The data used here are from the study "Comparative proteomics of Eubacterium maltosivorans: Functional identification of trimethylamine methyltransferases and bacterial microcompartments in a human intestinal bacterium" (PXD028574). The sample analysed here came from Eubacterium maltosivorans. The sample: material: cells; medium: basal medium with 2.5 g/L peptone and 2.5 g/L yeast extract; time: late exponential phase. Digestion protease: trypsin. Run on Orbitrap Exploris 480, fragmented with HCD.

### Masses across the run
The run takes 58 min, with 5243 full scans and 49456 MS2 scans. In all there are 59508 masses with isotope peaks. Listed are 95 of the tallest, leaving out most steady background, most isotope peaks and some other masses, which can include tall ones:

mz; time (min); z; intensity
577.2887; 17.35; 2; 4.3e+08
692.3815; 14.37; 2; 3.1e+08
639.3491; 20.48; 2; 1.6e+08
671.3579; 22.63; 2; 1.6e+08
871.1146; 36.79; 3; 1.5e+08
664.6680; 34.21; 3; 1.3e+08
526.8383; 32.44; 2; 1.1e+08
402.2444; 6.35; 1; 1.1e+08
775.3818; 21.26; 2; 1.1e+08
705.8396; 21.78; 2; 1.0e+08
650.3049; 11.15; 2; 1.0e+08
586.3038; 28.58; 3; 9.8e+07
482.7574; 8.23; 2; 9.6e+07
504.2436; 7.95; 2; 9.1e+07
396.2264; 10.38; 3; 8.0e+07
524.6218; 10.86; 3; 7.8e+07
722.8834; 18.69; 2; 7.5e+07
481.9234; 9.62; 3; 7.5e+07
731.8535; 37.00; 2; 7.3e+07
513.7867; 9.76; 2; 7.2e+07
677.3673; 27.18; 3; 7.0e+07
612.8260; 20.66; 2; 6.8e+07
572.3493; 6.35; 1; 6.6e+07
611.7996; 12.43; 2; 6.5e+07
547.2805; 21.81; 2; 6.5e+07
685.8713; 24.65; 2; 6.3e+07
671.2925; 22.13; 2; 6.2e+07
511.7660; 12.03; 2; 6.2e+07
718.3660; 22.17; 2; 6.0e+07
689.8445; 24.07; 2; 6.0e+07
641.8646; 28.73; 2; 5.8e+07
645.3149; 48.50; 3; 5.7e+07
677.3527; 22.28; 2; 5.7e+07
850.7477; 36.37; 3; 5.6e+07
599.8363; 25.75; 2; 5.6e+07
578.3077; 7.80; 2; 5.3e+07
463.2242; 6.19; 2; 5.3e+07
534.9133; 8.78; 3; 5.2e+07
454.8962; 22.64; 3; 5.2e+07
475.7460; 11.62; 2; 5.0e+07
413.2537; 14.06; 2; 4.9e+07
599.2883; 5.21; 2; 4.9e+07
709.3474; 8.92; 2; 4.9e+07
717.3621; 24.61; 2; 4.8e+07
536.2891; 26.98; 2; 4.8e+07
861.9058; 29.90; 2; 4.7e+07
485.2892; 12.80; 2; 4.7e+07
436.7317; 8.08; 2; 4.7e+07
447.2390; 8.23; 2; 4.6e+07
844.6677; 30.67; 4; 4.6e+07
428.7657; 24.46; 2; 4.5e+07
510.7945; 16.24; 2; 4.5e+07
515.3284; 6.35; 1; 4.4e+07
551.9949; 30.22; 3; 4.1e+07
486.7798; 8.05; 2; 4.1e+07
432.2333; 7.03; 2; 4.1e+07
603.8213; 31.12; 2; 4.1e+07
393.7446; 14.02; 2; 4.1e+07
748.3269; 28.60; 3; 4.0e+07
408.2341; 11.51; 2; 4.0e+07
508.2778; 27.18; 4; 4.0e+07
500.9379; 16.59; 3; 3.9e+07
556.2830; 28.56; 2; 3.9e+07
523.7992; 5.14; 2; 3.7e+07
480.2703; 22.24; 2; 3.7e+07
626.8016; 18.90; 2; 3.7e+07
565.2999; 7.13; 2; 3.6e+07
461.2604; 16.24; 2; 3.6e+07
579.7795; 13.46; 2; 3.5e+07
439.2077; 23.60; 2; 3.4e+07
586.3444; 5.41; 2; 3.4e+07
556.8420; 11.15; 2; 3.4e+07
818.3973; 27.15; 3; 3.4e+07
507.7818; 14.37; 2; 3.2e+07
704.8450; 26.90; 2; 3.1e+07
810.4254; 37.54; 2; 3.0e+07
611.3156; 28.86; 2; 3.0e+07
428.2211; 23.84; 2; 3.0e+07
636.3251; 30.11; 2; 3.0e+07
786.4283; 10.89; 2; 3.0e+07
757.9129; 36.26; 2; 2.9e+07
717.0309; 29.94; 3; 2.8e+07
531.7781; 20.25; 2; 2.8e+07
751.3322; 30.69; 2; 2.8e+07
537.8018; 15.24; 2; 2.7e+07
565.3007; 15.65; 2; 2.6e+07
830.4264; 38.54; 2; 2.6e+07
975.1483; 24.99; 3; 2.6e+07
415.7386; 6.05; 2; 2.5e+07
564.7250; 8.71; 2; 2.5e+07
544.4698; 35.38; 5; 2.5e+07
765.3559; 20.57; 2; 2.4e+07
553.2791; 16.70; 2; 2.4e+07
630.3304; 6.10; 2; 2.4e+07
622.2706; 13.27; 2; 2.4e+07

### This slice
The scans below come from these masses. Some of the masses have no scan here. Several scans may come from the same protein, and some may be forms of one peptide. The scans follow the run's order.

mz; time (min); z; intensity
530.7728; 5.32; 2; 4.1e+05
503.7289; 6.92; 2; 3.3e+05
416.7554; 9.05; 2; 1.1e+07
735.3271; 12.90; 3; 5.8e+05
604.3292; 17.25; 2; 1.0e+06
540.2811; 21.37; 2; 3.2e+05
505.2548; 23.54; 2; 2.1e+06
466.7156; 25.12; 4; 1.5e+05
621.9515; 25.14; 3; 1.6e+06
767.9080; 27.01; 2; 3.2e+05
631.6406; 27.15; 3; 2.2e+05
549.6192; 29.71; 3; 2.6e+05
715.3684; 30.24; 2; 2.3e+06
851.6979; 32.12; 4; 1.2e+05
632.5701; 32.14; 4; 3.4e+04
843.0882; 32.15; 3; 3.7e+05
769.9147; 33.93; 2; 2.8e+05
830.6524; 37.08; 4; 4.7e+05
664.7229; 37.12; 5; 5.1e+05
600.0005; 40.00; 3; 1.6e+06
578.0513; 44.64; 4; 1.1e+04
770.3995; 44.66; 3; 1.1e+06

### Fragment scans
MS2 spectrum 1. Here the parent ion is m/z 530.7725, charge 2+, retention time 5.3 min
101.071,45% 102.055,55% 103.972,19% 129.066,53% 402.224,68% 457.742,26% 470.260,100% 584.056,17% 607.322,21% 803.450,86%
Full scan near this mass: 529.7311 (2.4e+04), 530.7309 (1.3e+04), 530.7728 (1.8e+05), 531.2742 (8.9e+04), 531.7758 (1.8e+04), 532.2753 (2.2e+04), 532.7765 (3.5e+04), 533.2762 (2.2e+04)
Putative peptide: GAEPVHPPEK
P(correct): 0.90
Protein: DUF1015 domain-containing protein (CPZ25_016595, A0A4P9CDU8)
Ion assignments: 101.071 a2, 102.055 immonium E, 129.066 b2, 402.224 y7 2+, 457.742 y8-H2O 2+, 470.260 y4, 607.322 y5, 803.450 y7

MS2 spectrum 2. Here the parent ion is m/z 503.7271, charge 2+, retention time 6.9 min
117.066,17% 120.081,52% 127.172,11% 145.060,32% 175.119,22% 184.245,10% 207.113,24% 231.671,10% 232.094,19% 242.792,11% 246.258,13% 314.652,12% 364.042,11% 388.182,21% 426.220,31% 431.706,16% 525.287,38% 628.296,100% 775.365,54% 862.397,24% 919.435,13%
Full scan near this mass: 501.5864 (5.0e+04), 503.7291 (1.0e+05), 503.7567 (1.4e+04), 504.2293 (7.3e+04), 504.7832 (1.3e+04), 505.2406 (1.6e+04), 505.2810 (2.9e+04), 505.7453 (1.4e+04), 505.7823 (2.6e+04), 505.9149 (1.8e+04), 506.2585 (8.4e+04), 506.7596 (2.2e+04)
Putative peptide: SGSFCVNHR
P(correct): 0.99
Protein: Small ribosomal subunit protein uS2 (rpsB, A0A2A5TA28)
Ion assignments: 117.066 a2, 120.081 immonium F, 145.060 b2, 175.119 y1, 232.094 b3, 314.652 y5 2+, 388.182 y6 2+, 426.220 y3, 431.706 y7 2+, 525.287 y4, 628.296 y5, 775.365 y6, 862.397 y7

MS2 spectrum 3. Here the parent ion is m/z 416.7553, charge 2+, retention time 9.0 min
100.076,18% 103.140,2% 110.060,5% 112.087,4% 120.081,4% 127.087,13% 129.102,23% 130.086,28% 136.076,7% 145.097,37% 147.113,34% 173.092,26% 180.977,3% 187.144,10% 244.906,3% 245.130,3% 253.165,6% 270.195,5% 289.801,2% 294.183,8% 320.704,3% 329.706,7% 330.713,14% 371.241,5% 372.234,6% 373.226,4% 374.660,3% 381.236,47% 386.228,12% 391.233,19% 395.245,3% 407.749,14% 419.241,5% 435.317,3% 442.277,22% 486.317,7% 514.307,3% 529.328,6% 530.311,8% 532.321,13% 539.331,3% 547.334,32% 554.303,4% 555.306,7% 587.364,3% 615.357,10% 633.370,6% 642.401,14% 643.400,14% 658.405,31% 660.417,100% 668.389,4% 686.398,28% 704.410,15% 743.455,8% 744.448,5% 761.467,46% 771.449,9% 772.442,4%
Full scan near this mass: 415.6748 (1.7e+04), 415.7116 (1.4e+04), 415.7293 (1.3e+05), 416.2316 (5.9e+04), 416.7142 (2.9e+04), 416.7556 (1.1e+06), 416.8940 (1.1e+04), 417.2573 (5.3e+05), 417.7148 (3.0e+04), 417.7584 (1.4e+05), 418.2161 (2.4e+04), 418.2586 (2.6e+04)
Putative peptide: ATIRPFK
P(correct): 0.99
Protein: DUF1015 domain-containing protein (CPZ25_016595, A0A4P9CDU8)
Ion assignments: 112.087 immonium R-NH3, 120.081 immonium F, 129.102 y1-H2O, 130.086 y1-NH3, 145.097 a2, 147.113 y1, 173.092 b2, 245.130 internal-PF, 294.183 y2, 330.713 y5 2+, 371.241 internal-TIR, 372.234 y6-H2O 2+, 373.226 y3-H2O, 381.236 y6 2+, 391.233 y3, 407.749 precursor-H2O 2+, 442.277 b4, 530.311 y4-NH3, 539.331 b5, 547.334 y4, 658.405 a6, 660.417 y5, 668.389 b6-H2O, 686.398 b6, 743.455 y6-H2O, 761.467 y6

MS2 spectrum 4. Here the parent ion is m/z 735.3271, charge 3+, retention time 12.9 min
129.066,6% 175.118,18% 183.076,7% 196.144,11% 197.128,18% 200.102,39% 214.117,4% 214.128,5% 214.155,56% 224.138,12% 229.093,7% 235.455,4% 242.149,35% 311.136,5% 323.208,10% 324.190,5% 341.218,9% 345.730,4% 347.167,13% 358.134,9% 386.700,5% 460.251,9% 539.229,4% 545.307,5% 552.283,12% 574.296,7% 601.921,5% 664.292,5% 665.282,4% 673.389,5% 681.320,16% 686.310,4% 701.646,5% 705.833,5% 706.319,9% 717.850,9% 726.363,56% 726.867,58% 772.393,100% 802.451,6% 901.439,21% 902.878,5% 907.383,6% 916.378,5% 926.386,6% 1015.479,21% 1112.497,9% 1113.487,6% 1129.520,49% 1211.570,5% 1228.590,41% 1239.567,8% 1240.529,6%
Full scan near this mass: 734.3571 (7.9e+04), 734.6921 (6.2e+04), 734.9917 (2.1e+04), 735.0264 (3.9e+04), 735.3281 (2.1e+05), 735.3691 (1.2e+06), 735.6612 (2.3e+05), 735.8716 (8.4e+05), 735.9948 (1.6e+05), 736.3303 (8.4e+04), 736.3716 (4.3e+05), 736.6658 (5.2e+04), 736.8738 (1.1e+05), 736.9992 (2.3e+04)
Putative peptide: unidentified
Several fragments fit a peptide of similar m/z: QIVNNEPTNLGDR (2+, m/z 735.37): 175.118 y1, 242.149 b2, 341.218 b3, 347.167 y3, 460.251 y4, 574.296 y5, 772.393 y7, 901.439 y8, 1015.479 y9, 1129.520 y10, 1228.590 y11

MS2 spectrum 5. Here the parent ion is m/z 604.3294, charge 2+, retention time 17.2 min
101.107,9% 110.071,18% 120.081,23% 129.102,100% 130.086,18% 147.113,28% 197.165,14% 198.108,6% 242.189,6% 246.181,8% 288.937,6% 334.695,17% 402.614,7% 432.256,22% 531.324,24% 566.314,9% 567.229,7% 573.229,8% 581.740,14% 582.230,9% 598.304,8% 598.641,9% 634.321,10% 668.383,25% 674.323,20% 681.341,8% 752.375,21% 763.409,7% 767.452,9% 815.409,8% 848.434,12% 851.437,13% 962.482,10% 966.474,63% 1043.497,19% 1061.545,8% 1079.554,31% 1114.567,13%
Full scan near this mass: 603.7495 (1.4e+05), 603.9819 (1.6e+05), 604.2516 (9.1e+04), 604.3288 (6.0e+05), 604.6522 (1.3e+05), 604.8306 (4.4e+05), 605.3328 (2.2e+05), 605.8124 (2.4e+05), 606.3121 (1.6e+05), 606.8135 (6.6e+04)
Putative peptide: KIDVAC[+71.0371]NFVK
P(correct): 0.75
Protein: Small ribosomal subunit protein uS2 (rpsB, A0A2A5TA28), if the peptide is right
Ion assignments: 101.107 a1, 120.081 immonium F, 129.102 y1-H2O, 130.086 y1-NH3, 147.113 y1, 242.189 b2, 246.181 y2, 681.341 y5, 752.375 y6, 815.409 b7, 851.437 y7, 962.482 b8, 966.474 y8, 1061.545 b9, 1079.554 y9

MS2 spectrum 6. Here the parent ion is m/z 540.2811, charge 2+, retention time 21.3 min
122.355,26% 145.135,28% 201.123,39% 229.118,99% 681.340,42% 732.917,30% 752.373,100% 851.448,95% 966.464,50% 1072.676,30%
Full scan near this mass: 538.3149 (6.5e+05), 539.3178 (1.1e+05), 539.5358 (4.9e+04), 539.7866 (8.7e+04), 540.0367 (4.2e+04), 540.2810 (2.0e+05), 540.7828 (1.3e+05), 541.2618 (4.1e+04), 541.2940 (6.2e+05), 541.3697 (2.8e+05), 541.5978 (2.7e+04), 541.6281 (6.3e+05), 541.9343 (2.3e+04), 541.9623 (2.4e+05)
Putative peptide: IDVAC[+71.0371]NFVK
P(correct): 0.70
Protein: Small ribosomal subunit protein uS2 (rpsB, A0A2A5TA28), if the peptide is right
Ion assignments: 201.123 a2, 229.118 b2, 681.340 y5, 752.373 y6, 851.448 y7, 966.464 y8

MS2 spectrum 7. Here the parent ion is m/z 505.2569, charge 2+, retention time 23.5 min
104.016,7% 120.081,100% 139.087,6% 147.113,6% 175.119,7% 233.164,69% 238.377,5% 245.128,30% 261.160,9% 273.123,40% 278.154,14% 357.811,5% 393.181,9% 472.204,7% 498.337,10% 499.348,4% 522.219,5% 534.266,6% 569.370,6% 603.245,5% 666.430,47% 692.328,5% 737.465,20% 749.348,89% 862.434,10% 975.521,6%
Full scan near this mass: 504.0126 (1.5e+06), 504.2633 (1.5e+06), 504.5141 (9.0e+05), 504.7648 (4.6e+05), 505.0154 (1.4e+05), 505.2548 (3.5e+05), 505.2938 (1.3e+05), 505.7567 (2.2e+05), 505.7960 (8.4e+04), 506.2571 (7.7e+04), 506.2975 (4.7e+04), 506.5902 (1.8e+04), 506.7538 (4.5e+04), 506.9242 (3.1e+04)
Putative peptide: FLGGIEDMK
P(correct): 0.99
Protein: Small ribosomal subunit protein uS2 (rpsB, A0A2A5TA28)
Ion assignments: 120.081 immonium F, 147.113 y1, 233.164 a2, 261.160 b2, 278.154 y2, 393.181 y3, 522.219 y4, 692.328 y6, 749.348 y7, 862.434 y8

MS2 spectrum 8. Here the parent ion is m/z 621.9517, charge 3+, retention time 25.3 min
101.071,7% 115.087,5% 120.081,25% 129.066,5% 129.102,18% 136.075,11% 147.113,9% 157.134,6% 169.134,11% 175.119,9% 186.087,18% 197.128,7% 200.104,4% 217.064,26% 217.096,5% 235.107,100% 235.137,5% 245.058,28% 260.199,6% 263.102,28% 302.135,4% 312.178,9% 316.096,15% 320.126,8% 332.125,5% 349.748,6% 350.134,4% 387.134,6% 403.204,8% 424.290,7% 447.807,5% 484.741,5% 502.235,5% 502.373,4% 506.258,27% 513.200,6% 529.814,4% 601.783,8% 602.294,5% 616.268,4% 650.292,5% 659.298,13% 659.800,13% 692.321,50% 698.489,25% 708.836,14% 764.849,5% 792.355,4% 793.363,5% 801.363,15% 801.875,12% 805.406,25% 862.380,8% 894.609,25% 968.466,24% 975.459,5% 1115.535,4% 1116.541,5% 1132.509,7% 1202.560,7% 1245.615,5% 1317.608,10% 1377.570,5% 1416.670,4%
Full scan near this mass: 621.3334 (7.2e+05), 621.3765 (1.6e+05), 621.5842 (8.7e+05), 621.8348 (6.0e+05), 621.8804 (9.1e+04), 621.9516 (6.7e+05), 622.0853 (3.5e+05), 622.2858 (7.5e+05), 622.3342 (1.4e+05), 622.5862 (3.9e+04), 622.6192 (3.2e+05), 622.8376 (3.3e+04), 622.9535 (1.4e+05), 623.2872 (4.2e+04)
Putative peptide: DFGQVDSFYIADGHHR
P(correct): 0.99
Protein: DUF1015 domain-containing protein (CPZ25_016595, A0A4P9CDU8)
Ion assignments: 101.071 immonium Q, 120.081 immonium F, 136.075 immonium Y, 175.119 y1, 186.087 internal-GQ, 235.107 a2, 263.102 b2, 302.135 y5-H2O 2+, 312.178 y2, 320.126 b3, 332.125 internal-DSF-H2O, 350.134 internal-DSF, 403.204 y7 2+, 484.741 y8 2+, 506.258 y4, 513.200 internal-DSFY, 601.783 y10 2+, 616.268 precursor-NH3 3+, 650.292 y11-H2O 2+, 659.298 y11 2+, 659.800 y11 2+ iso1, 692.321 y6, 708.836 y12 2+, 801.363 y14 2+, 805.406 y7, 968.466 y8, 1115.535 y9, 1116.541 y9 iso1, 1202.560 y10, 1317.608 y11, 1416.670 y12

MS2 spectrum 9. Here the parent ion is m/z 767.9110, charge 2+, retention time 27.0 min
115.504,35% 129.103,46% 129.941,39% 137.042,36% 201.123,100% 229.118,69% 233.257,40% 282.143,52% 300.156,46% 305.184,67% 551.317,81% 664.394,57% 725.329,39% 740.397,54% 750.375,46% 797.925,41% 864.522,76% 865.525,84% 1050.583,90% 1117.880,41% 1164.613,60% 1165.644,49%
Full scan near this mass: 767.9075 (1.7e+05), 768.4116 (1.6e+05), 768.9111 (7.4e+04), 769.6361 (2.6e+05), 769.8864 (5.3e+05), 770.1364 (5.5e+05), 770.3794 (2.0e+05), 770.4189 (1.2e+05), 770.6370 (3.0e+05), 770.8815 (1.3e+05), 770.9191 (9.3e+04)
Putative peptide: EVAANGESILFVGTK
P(correct): 0.99
Protein: Small ribosomal subunit protein uS2 (rpsB, A0A2A5TA28)
Ion assignments: 129.103 y1-H2O, 201.123 a2, 229.118 b2, 282.143 b3-H2O, 300.156 b3, 305.184 y3, 551.317 y5, 664.394 y6, 864.522 y8, 865.525 y8 iso1, 1050.583 y10, 1164.613 y11

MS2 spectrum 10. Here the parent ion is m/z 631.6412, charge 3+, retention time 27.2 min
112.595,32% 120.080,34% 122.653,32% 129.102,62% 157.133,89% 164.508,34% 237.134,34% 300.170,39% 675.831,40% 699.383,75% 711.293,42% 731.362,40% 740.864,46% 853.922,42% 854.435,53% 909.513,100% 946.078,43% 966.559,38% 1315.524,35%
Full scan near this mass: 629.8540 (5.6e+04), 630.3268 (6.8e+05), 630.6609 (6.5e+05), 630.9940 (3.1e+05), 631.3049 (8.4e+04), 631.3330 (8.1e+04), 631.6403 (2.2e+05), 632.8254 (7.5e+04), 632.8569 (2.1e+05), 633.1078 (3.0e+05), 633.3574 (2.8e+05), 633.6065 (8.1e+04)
Putative peptide: HVDACNANTGPIFLTYR with an M+1 precursor
P(correct): 0.90
Protein: DUF1015 domain-containing protein (CPZ25_016595, A0A4P9CDU8)
Ion assignments: 120.080 immonium F, 237.134 b2, 699.383 y5, 711.293 b7, 909.513 y7, 966.559 y8

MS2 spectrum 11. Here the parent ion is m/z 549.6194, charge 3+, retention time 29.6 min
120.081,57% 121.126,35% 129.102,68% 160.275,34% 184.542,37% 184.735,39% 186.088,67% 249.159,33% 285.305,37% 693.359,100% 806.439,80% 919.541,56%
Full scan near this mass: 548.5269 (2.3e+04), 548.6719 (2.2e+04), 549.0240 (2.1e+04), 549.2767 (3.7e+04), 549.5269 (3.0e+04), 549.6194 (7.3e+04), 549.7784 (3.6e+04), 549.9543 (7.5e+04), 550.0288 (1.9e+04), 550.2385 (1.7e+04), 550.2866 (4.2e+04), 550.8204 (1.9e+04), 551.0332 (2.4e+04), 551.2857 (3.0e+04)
Putative peptide: GQEDINALIAESMKK
P(correct): 0.90
Protein: DUF1015 domain-containing protein (CPZ25_016595, A0A4P9CDU8)
Ion assignments: 129.102 y1-H2O, 186.088 b2, 693.359 y6, 806.439 y7, 919.541 y8

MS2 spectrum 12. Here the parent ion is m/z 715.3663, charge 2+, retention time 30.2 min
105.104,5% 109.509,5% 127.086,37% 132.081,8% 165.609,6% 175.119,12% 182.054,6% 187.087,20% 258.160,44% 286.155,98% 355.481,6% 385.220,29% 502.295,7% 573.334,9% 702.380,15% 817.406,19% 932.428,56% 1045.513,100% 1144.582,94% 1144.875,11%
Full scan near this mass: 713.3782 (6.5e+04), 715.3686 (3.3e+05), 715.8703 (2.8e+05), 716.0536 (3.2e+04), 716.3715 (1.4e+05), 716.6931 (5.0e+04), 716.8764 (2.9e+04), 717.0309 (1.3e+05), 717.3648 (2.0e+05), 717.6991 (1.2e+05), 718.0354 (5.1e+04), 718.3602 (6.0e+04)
Putative peptide: VWVIDDEAVIDR
P(correct): 0.99
Protein: DUF1015 domain-containing protein (CPZ25_016595, A0A4P9CDU8)
Ion assignments: 175.119 y1, 258.160 a2, 286.155 b2, 385.220 b3, 502.295 y4, 573.334 y5, 702.380 y6, 817.406 y7, 932.428 y8, 1045.513 y9, 1144.582 y10

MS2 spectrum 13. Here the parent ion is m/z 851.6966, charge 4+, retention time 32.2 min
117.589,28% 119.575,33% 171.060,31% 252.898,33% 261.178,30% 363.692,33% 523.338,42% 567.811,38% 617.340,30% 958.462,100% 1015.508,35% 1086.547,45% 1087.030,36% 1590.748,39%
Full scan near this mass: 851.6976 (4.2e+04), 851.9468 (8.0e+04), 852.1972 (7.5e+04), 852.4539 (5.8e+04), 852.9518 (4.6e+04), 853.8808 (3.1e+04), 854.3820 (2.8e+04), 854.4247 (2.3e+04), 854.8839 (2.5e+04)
Putative peptide: AVRPVPEKAADVAALPYDVYNREEAAAAVYGK
P(correct): 0.60
Protein: DUF1015 domain-containing protein (CPZ25_016595, A0A4P9CDU8), if the peptide is right
Ion assignments: 523.338 b5, 567.811 b11 2+, 617.340 b12 2+, 958.462 y17 2+, 1086.547 b31 3+

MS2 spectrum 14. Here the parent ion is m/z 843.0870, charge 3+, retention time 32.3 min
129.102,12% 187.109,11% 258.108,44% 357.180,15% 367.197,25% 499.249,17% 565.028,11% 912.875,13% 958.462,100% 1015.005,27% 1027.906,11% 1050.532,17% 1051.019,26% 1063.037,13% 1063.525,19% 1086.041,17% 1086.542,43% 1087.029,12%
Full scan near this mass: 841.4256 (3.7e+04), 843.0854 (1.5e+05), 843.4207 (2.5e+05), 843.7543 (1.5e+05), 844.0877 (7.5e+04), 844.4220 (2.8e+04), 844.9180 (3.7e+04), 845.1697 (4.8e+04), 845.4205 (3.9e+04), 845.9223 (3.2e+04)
Putative peptide: AADVAALPYDVYNREEAAAAVYGK
P(correct): 0.90
Protein: DUF1015 domain-containing protein (CPZ25_016595, A0A4P9CDU8)
Ion assignments: 129.102 y1-H2O, 187.109 y2-NH3, 258.108 b3, 357.180 b4, 367.197 y3, 499.249 b6, 958.462 y17 2+, 1015.005 y18 2+, 1050.532 y19 2+, 1086.041 y20 2+, 1086.542 b11

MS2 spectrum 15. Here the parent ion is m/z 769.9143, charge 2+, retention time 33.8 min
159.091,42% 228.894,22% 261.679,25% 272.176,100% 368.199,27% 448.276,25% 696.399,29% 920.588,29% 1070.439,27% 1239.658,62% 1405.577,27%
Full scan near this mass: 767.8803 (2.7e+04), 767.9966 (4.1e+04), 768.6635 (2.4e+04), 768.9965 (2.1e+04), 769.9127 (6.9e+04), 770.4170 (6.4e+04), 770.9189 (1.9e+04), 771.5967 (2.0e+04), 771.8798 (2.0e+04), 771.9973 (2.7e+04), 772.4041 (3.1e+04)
Putative peptide: WLGGTLTNFTTISK
P(correct): 0.60
Protein: Small ribosomal subunit protein uS2 (rpsB, A0A2A5TA28), if the peptide is right
Ion assignments: 159.091 immonium W, 272.176 a2, 448.276 y4, 696.399 y6, 1239.658 y12

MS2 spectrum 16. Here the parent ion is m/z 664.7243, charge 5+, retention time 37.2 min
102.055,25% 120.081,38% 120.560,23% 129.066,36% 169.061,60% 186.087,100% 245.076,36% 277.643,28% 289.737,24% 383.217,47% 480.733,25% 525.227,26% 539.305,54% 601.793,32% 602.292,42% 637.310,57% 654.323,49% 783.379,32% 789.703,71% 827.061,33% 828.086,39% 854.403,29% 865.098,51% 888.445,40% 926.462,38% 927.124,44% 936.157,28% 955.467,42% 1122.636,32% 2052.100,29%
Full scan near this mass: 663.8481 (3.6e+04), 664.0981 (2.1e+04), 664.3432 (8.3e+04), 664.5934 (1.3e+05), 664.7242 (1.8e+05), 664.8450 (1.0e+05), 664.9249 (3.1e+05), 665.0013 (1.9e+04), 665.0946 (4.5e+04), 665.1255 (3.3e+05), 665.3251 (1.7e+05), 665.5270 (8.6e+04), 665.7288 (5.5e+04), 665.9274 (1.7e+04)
Putative peptide: GQEDINALIAESMKKDPVYDFTAEDGVAHR
P(correct): 0.90
Protein: DUF1015 domain-containing protein (CPZ25_016595, A0A4P9CDU8)
Ion assignments: 102.055 immonium E, 120.081 immonium F, 169.061 b2-NH3, 186.087 b2, 245.076 internal-ED, 383.217 y3, 525.227 b5-H2O, 539.305 y5, 637.310 y6-NH3, 654.323 y6, 783.379 y7, 827.061 y22 3+, 854.403 y8, 888.445 y24 3+, 926.462 y25 3+, 955.467 y9

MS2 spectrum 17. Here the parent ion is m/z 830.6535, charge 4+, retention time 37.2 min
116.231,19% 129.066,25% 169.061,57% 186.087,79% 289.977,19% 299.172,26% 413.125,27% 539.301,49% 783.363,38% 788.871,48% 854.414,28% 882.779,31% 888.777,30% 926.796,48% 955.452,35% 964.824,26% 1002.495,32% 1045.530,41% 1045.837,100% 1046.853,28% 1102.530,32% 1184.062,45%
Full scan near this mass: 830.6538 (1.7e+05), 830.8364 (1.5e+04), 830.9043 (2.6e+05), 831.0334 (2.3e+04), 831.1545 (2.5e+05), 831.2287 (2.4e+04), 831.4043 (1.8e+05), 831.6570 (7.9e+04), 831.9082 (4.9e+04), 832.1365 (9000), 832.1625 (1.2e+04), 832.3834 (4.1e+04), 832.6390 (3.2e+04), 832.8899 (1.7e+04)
The same neutral mass as scan 16, at another charge and at about the same time. The peaks in common include that scan's b2, y5, y7, y8 and y9.
Putative peptide: GQEDINALIAESMKKDPVYDFTAEDGVAHR
P(correct): 0.90
Protein: DUF1015 domain-containing protein (CPZ25_016595, A0A4P9CDU8)
Ion assignments: 169.061 b2-NH3, 186.087 b2, 299.172 internal-INA, 413.125 b4-NH3, 539.301 y5, 783.363 y7, 788.871 y14 2+, 854.414 y8, 955.452 y9, 1002.495 y27 3+, 1102.530 y10

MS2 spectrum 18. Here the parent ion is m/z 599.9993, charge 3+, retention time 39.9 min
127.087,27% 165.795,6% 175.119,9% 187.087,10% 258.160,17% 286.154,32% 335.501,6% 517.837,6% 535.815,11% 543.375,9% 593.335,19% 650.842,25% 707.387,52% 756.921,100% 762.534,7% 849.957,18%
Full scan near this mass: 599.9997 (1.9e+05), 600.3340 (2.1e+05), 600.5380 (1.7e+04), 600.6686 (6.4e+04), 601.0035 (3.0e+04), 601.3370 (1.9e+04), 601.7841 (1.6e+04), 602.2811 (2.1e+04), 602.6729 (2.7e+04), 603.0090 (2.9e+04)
Putative peptide: VWVIDDEAVIDRLVR
P(correct): 0.99
Protein: DUF1015 domain-containing protein (CPZ25_016595, A0A4P9CDU8)
Ion assignments: 175.119 y1, 258.160 a2, 286.154 b2, 535.815 y9 2+, 543.375 y4, 593.335 y10 2+, 650.842 y11 2+, 707.387 y12 2+, 756.921 y13 2+, 849.957 y14 2+

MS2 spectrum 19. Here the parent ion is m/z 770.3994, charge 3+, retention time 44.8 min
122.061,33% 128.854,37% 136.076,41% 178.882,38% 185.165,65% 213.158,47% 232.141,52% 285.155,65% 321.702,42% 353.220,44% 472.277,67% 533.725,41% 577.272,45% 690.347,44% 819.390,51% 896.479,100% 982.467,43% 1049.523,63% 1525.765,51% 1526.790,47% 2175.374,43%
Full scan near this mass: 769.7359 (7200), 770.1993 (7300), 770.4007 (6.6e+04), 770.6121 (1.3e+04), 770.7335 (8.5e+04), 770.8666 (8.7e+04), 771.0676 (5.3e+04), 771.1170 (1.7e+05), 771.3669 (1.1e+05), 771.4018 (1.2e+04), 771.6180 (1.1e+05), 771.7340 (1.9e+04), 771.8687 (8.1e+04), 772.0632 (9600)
Putative peptide: VIAQDEKPGLYLYELVMDGR
P(correct): 0.90
Protein: DUF1015 domain-containing protein (CPZ25_016595, A0A4P9CDU8)
Ion assignments: 136.076 immonium Y, 185.165 a2, 213.158 b2, 232.141 y2, 577.272 y5, 690.347 y6, 819.390 y7, 982.467 y8, 1525.765 y13

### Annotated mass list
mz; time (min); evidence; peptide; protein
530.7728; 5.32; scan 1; GAEPVHPPEK; DUF1015 domain-containing protein (A0A4P9CDU8)
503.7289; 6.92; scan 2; SGSFCVNHR; rpsB
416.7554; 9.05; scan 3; ATIRPFK; DUF1015 domain-containing protein (A0A4P9CDU8)
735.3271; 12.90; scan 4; unlabelled; -
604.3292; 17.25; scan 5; KIDVAC[+71.0371]NFVK (uncertain); rpsB, if the peptide is right
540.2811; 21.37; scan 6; IDVAC[+71.0371]NFVK (uncertain); rpsB, if the peptide is right
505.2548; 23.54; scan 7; FLGGIEDMK; rpsB
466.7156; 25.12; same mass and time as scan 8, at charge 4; DFGQVDSFYIADGHHR; DUF1015 domain-containing protein (A0A4P9CDU8)
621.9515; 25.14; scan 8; DFGQVDSFYIADGHHR; DUF1015 domain-containing protein (A0A4P9CDU8)
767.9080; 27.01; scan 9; EVAANGESILFVGTK; rpsB
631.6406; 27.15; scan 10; HVDACNANTGPIFLTYR with an M+1 precursor; DUF1015 domain-containing protein (A0A4P9CDU8)
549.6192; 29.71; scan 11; GQEDINALIAESMKK; DUF1015 domain-containing protein (A0A4P9CDU8)
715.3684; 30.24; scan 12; VWVIDDEAVIDR; DUF1015 domain-containing protein (A0A4P9CDU8)
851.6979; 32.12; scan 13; AVRPVPEKAADVAALPYDVYNREEAAAAVYGK (uncertain); DUF1015 domain-containing protein (A0A4P9CDU8), if the peptide is right
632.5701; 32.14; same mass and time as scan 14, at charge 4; AADVAALPYDVYNREEAAAAVYGK; DUF1015 domain-containing protein (A0A4P9CDU8)
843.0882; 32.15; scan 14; AADVAALPYDVYNREEAAAAVYGK; DUF1015 domain-containing protein (A0A4P9CDU8)
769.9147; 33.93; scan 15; WLGGTLTNFTTISK (uncertain); rpsB, if the peptide is right
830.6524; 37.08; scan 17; GQEDINALIAESMKKDPVYDFTAEDGVAHR; DUF1015 domain-containing protein (A0A4P9CDU8)
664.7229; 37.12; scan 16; GQEDINALIAESMKKDPVYDFTAEDGVAHR; DUF1015 domain-containing protein (A0A4P9CDU8)
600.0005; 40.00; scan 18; VWVIDDEAVIDRLVR; DUF1015 domain-containing protein (A0A4P9CDU8)
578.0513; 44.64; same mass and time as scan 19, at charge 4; VIAQDEKPGLYLYELVMDGR; DUF1015 domain-containing protein (A0A4P9CDU8)
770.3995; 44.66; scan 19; VIAQDEKPGLYLYELVMDGR; DUF1015 domain-containing protein (A0A4P9CDU8)

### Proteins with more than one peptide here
- Scans 1, 3, 8, 10, 11, 12, 14, 16, 17, 18 and 19: 10 peptides of DUF1015 domain-containing protein (CPZ25_016595, A0A4P9CDU8). These scans cover residues 2-8, 17-40, 81-100, 136-213 and 284-293 of its 413 residues. Scan 13 may belong here too.
- Scans 2, 7 and 9: 3 peptides of Small ribosomal subunit protein uS2 (rpsB, A0A2A5TA28). These scans cover residues 59-73, 87-95 and 147-155 of its 259 residues. Scans 5, 6 and 15 may belong here too.